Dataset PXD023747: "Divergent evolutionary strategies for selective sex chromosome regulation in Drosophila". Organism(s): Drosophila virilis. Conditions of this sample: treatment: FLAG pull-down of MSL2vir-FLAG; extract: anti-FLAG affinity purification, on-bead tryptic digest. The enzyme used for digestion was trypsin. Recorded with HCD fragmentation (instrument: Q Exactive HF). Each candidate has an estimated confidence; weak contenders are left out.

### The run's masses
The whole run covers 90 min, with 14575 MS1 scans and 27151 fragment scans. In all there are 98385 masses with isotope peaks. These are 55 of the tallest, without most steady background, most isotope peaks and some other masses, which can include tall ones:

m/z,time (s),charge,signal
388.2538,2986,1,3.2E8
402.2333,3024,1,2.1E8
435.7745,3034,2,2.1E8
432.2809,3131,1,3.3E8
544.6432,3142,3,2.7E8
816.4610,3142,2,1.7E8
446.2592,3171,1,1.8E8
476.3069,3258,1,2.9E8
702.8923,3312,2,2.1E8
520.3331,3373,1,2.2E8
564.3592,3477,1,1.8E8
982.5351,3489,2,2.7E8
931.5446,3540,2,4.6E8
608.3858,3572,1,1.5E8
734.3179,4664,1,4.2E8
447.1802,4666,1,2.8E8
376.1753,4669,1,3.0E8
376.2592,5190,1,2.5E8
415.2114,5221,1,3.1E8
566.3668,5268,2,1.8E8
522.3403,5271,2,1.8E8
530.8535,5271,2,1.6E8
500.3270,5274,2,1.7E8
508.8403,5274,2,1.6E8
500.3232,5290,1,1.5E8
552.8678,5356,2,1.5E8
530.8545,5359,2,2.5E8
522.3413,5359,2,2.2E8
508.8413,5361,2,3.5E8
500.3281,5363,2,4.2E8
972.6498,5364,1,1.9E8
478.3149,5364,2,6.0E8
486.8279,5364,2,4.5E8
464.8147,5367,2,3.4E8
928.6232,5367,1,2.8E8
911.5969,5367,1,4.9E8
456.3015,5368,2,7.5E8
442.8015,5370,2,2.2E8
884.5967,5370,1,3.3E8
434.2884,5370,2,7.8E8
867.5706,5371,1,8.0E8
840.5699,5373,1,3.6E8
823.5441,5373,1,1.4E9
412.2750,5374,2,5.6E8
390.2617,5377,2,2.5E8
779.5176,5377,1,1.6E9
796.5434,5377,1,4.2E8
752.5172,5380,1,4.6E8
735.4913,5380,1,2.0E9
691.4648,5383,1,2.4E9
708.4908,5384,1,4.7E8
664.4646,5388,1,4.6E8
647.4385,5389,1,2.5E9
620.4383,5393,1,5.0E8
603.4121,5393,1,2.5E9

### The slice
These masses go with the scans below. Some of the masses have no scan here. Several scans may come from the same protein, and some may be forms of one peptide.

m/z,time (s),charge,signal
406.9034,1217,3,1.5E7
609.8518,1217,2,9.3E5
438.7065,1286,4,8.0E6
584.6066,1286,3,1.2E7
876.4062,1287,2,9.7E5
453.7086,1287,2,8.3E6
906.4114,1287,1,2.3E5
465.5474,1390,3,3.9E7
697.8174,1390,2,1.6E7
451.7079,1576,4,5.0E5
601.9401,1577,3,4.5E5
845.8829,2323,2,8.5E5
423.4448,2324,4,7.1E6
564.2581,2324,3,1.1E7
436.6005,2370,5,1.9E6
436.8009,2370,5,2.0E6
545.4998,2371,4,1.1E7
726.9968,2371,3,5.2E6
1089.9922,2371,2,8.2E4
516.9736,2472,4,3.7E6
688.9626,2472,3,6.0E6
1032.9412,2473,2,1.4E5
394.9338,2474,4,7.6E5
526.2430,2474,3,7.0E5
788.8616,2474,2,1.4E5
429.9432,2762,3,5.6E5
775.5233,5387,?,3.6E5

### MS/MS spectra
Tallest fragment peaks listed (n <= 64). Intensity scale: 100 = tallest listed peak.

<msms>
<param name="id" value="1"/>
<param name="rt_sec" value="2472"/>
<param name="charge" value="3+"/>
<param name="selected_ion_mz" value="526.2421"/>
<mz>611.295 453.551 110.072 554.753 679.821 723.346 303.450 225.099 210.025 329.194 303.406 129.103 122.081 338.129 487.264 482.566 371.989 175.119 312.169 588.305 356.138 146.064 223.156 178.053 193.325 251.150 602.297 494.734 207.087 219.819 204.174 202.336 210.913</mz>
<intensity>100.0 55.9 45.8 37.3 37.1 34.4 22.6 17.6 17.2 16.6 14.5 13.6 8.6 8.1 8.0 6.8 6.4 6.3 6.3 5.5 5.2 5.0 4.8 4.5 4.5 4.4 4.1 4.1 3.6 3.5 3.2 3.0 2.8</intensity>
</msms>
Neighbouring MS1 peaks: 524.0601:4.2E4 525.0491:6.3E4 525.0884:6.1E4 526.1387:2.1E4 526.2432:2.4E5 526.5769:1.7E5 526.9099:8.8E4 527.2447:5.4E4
Call: MSHICRCGTTSAPGR, probability 99%
Fragment matches:
110.072 immonium H
175.119 y1
207.087 internal SH-18
223.156 internal HI-28
225.099 internal SH
251.150 internal HI
312.169 y3-17
329.194 y3
338.129 b3-18
356.138 b3
453.551 y13^3
482.566 y14^3
487.264 y5
494.734 y10-17^2
554.753 y11^2
588.305 y6
602.297 y12-18^2
611.295 y12^2
679.821 y13^2
723.346 y14^2

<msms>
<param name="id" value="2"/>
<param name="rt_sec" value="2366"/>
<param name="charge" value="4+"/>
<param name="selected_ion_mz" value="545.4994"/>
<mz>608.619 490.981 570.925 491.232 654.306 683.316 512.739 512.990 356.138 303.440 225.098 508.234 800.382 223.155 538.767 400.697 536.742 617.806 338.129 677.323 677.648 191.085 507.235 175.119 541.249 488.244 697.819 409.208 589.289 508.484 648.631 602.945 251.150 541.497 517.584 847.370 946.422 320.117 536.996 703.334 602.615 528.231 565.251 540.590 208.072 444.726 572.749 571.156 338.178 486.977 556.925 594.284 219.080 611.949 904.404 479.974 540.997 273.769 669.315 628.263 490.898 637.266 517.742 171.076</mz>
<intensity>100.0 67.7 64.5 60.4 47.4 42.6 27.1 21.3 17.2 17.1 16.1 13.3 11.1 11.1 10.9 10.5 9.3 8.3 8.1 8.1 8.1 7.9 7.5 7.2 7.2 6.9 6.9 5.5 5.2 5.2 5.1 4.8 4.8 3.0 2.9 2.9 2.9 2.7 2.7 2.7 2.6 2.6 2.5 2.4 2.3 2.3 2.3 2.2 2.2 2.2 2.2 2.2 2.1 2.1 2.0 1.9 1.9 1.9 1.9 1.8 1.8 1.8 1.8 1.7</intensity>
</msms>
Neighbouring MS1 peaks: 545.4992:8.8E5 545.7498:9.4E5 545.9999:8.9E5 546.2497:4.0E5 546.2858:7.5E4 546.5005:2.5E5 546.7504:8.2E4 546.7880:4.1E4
Compared with scan 1, the neutral mass is about 602.26 Da heavier. The peaks in common include scan 1's b3 and y1. Moved by the same mass, divided by the ion's charge: scan 1's y13^3 to 654.306 (y17^3 here), y14^3 to 683.316 (y18^3 here).
Call: MSHIC(+57.02)RC(+57.02)GTTSAPGRATC(+57.02)R, probability 99%
Fragment matches:
175.119 y1
191.085 a2
219.080 b2
223.155 internal HI-28
225.098 internal SH
251.150 internal HI
338.129 b3-18
356.138 b3
400.697 y7-17^2
409.208 y7^2
444.726 y8^2
488.244 y9^2
490.981 y17^4
491.232 y17^4 M+1
507.235 y4
512.739 y18^4
512.990 y18^4 M+1
517.584 y14^3
538.767 y10^2
540.997 parent-18^4
570.925 y15^3
589.289 y11^2
608.619 y16^3
617.806 y12^2
637.266 b11-18^2
654.306 y17^3
683.316 y18^3
697.819 y13^2
703.334 y6-17
800.382 y7-17
847.370 y15-17^2

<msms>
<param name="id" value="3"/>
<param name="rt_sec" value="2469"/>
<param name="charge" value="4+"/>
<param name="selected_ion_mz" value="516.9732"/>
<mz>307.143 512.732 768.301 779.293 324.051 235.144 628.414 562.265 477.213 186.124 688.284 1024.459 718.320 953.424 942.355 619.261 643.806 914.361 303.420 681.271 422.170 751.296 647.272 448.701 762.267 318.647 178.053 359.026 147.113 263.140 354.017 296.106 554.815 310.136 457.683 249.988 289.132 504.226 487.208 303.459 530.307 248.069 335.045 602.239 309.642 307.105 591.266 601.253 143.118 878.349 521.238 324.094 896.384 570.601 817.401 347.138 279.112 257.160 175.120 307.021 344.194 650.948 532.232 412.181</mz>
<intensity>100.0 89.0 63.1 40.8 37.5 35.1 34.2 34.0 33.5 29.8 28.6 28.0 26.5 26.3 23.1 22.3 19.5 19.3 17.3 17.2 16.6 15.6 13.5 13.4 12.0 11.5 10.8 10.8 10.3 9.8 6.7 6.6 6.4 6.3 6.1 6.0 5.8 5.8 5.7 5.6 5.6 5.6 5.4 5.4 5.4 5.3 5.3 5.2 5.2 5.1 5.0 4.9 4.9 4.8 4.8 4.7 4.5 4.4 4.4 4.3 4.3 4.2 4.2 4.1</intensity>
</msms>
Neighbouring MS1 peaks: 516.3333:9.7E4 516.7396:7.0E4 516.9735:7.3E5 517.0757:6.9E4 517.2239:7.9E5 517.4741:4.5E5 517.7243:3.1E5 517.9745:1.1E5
Call: NSRC(+57.02)TC(+57.02)YVAGKSC(+57.02)VDC(+57.02)K, probability 99%
Fragment matches:
147.113 y1
186.124 internal GK
235.144 internal YV-28
248.069 internal SC(+57.02)
257.160 internal AGK
263.140 internal YV
289.132 y2-18
307.143 y2
310.136 b5^2
344.194 internal AGKS
347.138 internal SC(+57.02)V
422.170 y3
448.701 y7^2
477.213 y8^2
504.226 y9-17^2
512.732 y9^2
521.238 y4
562.265 y10^2
591.266 a5
601.253 b5-18
602.239 b5-17
619.261 b5
643.806 y11^2
650.948 y16^3
681.271 y5
751.296 a6
762.267 b6-17
768.301 y6
779.293 b6
914.361 a7
942.355 b7
953.424 y8
1024.459 y9

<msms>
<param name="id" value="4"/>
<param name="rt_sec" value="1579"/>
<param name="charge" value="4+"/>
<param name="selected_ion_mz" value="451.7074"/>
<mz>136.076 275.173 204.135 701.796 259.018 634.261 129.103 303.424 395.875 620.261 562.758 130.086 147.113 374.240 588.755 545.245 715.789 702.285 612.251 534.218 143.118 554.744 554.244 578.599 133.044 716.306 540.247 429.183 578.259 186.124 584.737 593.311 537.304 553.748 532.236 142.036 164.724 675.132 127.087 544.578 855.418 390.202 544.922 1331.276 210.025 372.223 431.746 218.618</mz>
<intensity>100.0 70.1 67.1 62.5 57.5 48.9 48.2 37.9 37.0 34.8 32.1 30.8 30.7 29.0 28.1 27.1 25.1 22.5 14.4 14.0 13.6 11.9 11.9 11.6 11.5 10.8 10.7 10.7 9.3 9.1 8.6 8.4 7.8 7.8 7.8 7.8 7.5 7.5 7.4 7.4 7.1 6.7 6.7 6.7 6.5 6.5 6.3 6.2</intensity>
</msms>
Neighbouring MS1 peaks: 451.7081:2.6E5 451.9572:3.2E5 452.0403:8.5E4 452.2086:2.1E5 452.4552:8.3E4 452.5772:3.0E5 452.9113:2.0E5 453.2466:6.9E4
Call: ATC(+57.02)RNSRC(+57.02)TC(+57.02)YVAGK, probability 99%
Fragment matches:
129.103 y1-18
130.086 y1-17
133.044 immonium C(cam)
136.076 immonium Y
147.113 y1
186.124 y2-18
204.135 y2
275.173 y3
374.240 y4
537.304 y5
544.578 y13^3
545.245 b9-18^2
554.244 b9^2
554.744 b9^2 M+1
578.259 y14^3
578.599 y14^3 M+1
634.261 b10^2
715.789 b11^2

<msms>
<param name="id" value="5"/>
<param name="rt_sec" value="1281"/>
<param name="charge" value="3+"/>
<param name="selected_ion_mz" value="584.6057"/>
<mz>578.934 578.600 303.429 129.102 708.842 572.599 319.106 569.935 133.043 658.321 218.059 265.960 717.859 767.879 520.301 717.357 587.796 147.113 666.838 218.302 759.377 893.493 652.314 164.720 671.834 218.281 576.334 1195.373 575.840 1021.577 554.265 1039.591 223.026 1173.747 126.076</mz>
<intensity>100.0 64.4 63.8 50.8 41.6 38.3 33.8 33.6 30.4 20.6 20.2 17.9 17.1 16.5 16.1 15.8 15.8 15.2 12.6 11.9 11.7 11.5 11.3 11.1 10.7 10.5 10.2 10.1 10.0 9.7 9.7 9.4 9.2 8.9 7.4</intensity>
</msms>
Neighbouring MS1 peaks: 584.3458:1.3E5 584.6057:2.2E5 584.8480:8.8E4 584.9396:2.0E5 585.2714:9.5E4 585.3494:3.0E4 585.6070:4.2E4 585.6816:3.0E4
Call: C(+57.02)GTTSAPGRATC(+57.02)RNSR, probability 90%
Fragment matches:
133.043 a1
218.059 b2
319.106 b3
578.600 parent-18^3
578.934 parent-17^3
587.796 y10^2
658.321 y12-17^2
666.838 y12^2
708.842 y13-17^2
717.357 y13^2
717.859 y13^2 M+1
767.879 y14^2

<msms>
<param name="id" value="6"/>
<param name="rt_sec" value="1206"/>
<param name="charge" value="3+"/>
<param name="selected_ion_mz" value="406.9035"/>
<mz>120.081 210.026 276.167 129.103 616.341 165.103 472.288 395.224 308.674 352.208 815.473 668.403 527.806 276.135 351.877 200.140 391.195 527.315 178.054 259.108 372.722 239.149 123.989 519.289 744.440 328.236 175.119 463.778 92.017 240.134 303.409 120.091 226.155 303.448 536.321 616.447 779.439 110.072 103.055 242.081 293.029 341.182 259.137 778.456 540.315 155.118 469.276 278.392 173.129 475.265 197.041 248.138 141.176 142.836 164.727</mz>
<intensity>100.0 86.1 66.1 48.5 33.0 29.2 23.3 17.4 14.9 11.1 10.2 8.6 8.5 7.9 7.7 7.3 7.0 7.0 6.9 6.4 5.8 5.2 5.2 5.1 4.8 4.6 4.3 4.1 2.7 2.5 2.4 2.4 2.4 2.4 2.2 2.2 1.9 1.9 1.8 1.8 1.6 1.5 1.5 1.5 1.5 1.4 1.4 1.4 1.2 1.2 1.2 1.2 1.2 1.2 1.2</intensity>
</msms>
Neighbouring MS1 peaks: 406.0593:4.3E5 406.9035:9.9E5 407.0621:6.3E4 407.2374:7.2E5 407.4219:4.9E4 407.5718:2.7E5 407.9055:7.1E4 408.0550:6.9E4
Call: FQKAKPKDTR, probability 99%
Fragment matches:
120.081 immonium F
175.119 y1
200.140 internal KA
226.155 internal KP
248.138 a2
259.108 b2-17
259.137 y2-17
276.135 b2
276.167 y2
308.674 y5^2
328.236 internal KAK
341.182 internal PKD
372.722 y6^2
391.195 y3
463.778 y8-17^2
469.276 internal KPKD
472.288 y8^2
475.265 b4
519.289 y4
527.315 y9-18^2
527.806 y9-17^2
536.321 y9^2
616.341 y5
744.440 y6
815.473 y7

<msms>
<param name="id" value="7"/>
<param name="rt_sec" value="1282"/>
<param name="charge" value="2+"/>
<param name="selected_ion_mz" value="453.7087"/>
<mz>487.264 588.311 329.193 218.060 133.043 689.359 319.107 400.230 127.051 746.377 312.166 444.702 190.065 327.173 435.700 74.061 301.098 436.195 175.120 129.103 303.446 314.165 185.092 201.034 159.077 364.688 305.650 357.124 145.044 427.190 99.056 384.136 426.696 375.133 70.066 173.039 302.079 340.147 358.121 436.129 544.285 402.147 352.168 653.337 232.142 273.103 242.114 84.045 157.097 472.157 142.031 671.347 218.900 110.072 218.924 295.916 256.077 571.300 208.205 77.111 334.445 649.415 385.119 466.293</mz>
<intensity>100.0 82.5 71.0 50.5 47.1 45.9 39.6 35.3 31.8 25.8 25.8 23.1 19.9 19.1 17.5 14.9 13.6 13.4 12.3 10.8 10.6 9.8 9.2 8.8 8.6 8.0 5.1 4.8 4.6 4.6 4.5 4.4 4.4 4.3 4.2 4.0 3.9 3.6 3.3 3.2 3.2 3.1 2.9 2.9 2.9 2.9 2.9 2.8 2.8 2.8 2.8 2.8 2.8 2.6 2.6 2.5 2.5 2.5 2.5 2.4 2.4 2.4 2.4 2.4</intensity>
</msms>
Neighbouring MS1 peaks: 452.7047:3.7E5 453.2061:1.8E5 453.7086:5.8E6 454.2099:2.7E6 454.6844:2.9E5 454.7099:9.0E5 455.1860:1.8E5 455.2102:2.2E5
Against scan 1, this peptide measures about 670.30 Da lighter. Shared peaks include that scan's y1, y3, y5 and y6.
Call: C(+57.02)GTTSAPGR, probability 99%
Fragment matches:
70.066 immonium P
74.061 immonium T
133.043 a1
159.077 internal GT
175.120 y1
190.065 a2
218.060 b2
232.142 y2
301.098 b3-18
312.166 y3-17
319.107 b3
329.193 y3
364.688 y8-18^2
400.230 y4
402.147 b4-18
444.702 parent-18^2
487.264 y5
588.311 y6
671.347 y7-18
689.359 y7
746.377 y8

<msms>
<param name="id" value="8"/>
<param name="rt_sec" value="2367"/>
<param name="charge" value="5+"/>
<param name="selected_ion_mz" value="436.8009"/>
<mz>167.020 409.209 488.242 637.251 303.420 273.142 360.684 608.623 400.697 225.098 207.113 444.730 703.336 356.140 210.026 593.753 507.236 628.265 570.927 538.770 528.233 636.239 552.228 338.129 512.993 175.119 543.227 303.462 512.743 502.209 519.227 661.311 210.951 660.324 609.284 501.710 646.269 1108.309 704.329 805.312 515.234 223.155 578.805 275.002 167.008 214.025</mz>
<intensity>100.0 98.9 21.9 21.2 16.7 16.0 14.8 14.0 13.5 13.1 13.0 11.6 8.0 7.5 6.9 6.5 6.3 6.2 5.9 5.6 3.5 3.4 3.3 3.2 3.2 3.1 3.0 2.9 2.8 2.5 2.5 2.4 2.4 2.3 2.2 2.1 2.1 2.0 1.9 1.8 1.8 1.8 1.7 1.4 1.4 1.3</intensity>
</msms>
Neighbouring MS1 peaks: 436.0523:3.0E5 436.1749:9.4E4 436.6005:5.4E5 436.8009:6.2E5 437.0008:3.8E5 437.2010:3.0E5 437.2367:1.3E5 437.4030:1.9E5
Call: MSHIC(+57.02)RC(+57.02)GTTSAPGRATC(+57.02)R as its M+1 isotope, probability 99%
Fragment matches:
175.119 y1
225.098 internal SH
273.142 y7^3
338.129 b3-18
356.140 b3
360.684 y6^2
400.697 y7-17^2
409.209 y7^2
444.730 y8^2
488.242 y9^2
501.710 b8^2
502.209 b8^2 M+1
507.236 y4
538.770 y10^2
543.227 b9-18^2
552.228 b9^2
570.927 y15^3
593.753 b10-18^2
608.623 y16^3
609.284 y12-17^2
646.269 b11^2
703.336 y6-17

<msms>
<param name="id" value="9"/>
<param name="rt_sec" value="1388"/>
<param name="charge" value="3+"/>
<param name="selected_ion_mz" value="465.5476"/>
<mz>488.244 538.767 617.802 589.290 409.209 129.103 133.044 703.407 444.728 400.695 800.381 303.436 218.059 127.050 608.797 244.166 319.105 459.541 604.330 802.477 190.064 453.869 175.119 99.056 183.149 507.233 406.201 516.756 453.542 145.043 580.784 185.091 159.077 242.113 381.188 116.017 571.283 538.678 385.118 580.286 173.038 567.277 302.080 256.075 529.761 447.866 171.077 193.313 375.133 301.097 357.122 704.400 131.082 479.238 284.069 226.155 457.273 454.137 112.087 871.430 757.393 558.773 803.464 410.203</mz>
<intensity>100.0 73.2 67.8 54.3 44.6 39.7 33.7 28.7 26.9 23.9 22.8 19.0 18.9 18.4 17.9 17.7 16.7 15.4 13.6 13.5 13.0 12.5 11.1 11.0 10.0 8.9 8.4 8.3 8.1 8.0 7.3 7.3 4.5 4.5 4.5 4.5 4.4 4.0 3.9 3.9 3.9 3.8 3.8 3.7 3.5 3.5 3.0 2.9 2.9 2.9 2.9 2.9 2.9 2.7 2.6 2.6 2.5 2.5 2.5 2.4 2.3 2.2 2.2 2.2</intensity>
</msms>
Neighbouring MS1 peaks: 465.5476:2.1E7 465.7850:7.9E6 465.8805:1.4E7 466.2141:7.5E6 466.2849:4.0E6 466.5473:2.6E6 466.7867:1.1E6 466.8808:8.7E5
Against scan 5, this peptide measures about 357.17 Da lighter. Recurring here: scan 5's b2 and b3. Moved by the same mass, divided by the ion's charge: that scan's y10^2 to 409.209 (y7^2 here), y12^2 to 488.244 (y9^2 here), y13^2 to 538.767 (y10^2 here), y14^2 to 589.290 (y11^2 here).
Call: C(+57.02)GTTSAPGRATC(+57.02)R, probability 99%
Fragment matches:
112.087 immonium R-17
131.082 internal GT-28
133.044 a1
159.077 internal GT
175.119 y1
190.064 a2
218.059 b2
301.097 b3-18
319.105 b3
400.695 y7-17^2
409.209 y7^2
444.728 y8^2
459.541 parent-18^3
479.238 y9-18^2
488.244 y9^2
507.233 y4
529.761 y10-18^2
538.767 y10^2
580.286 y11-18^2
589.290 y11^2
608.797 y12-18^2
617.802 y12^2
800.381 y7-17

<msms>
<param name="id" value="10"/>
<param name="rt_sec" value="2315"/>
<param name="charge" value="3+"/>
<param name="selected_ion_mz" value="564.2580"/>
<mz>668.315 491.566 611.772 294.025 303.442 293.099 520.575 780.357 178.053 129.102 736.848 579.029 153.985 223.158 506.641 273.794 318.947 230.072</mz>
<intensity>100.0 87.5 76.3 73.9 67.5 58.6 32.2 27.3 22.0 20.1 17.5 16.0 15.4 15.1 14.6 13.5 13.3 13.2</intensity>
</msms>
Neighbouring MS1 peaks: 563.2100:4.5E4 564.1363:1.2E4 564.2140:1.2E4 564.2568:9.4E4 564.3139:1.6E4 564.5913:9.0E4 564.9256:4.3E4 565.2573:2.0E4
Against scan 1, the neutral mass is about 114.05 Da heavier. Shifted by that mass, divided by the ion's charge: scan 1's y11^2 to 611.772, y12^2 to 668.315, y13^2 to 736.848, y13^3 to 491.566, y14^2 to 780.357.
Call: MSHIC(+57.02)RC(+57.02)GTTSAPGR, probability 90%
Fragment matches:
491.566 y13^3
520.575 y14^3
611.772 y11^2
668.315 y12^2
736.848 y13^2
780.357 y14^2

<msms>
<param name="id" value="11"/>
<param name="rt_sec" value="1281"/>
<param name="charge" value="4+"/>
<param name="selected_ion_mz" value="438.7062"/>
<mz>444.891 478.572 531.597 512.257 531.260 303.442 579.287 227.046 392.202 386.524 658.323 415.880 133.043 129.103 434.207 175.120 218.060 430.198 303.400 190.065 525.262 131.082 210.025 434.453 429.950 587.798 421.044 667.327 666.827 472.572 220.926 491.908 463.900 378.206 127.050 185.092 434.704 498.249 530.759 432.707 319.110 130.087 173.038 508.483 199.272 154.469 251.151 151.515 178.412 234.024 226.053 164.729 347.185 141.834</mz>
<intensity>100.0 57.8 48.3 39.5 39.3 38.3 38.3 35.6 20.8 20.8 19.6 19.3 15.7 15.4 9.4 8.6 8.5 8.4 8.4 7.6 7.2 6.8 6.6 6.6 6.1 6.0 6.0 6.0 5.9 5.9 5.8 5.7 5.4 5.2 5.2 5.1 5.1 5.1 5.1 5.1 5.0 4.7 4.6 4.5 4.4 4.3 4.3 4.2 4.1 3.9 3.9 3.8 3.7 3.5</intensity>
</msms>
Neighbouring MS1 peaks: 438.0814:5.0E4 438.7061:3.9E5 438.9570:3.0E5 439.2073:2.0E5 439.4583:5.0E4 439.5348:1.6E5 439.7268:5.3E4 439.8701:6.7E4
The same neutral mass as scan 5, at another charge and at about the same time. The peaks in common include scan 5's b2, b3, y10^2 and y12^2.
Call: C(+57.02)GTTSAPGRATC(+57.02)RNSR, probability 95%
Fragment matches:
133.043 a1
175.120 y1
190.065 a2
218.060 b2
319.110 b3
392.202 y10^3
415.880 y11^3
432.707 y7^2
434.207 parent-18^4
434.453 parent-17^4
434.704 parent-17^4 M+1
444.891 y12^3
478.572 y13^3
512.257 y14^3
530.759 y9-17^2
531.260 y15^3
531.597 y15^3 M+1
579.287 y10-17^2
587.798 y10^2
658.323 y12-17^2
666.827 y12^2
667.327 y12^2 M+1

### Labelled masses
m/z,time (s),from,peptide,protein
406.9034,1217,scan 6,FQKAKPKDTR,Dvir\msl-2
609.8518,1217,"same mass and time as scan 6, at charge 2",FQKAKPKDTR,Dvir\msl-2
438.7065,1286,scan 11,C(+57.02)GTTSAPGRATC(+57.02)RNSR,Dvir\msl-2
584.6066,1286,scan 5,C(+57.02)GTTSAPGRATC(+57.02)RNSR,Dvir\msl-2
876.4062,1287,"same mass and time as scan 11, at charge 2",C(+57.02)GTTSAPGRATC(+57.02)RNSR,Dvir\msl-2
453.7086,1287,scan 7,C(+57.02)GTTSAPGR,Dvir\msl-2
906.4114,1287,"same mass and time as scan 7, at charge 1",C(+57.02)GTTSAPGR,Dvir\msl-2
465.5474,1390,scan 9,C(+57.02)GTTSAPGRATC(+57.02)R,Dvir\msl-2
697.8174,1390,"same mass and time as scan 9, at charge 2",C(+57.02)GTTSAPGRATC(+57.02)R,Dvir\msl-2
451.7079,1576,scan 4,ATC(+57.02)RNSRC(+57.02)TC(+57.02)YVAGK,Dvir\msl-2
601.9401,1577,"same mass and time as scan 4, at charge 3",ATC(+57.02)RNSRC(+57.02)TC(+57.02)YVAGK,Dvir\msl-2
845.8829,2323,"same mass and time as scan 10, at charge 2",MSHIC(+57.02)RC(+57.02)GTTSAPGR,Dvir\msl-2
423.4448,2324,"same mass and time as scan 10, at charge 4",MSHIC(+57.02)RC(+57.02)GTTSAPGR,Dvir\msl-2
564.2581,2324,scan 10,MSHIC(+57.02)RC(+57.02)GTTSAPGR,Dvir\msl-2
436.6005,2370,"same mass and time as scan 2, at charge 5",MSHIC(+57.02)RC(+57.02)GTTSAPGRATC(+57.02)R,Dvir\msl-2
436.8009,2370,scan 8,MSHIC(+57.02)RC(+57.02)GTTSAPGRATC(+57.02)R as its M+1 isotope,Dvir\msl-2
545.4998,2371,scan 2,MSHIC(+57.02)RC(+57.02)GTTSAPGRATC(+57.02)R,Dvir\msl-2
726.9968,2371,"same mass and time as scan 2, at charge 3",MSHIC(+57.02)RC(+57.02)GTTSAPGRATC(+57.02)R,Dvir\msl-2
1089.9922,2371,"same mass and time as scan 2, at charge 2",MSHIC(+57.02)RC(+57.02)GTTSAPGRATC(+57.02)R,Dvir\msl-2
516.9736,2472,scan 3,NSRC(+57.02)TC(+57.02)YVAGKSC(+57.02)VDC(+57.02)K,Dvir\msl-2
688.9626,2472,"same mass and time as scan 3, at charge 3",NSRC(+57.02)TC(+57.02)YVAGKSC(+57.02)VDC(+57.02)K,Dvir\msl-2
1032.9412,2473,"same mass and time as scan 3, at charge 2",NSRC(+57.02)TC(+57.02)YVAGKSC(+57.02)VDC(+57.02)K,Dvir\msl-2
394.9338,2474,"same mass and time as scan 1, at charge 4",MSHICRCGTTSAPGR,Dvir\msl-2
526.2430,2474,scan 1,MSHICRCGTTSAPGR,Dvir\msl-2
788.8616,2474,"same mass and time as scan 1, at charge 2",MSHICRCGTTSAPGR,Dvir\msl-2
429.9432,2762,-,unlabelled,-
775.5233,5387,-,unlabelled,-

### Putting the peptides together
- Scans 1, 2, 3, 4, 5, 6, 7, 8, 9, 10 and 11: 8 peptides of Msl-2, isoform A (Dvir\msl-2, B4LSG7). These scans cover residues 509-554 of its 812 residues.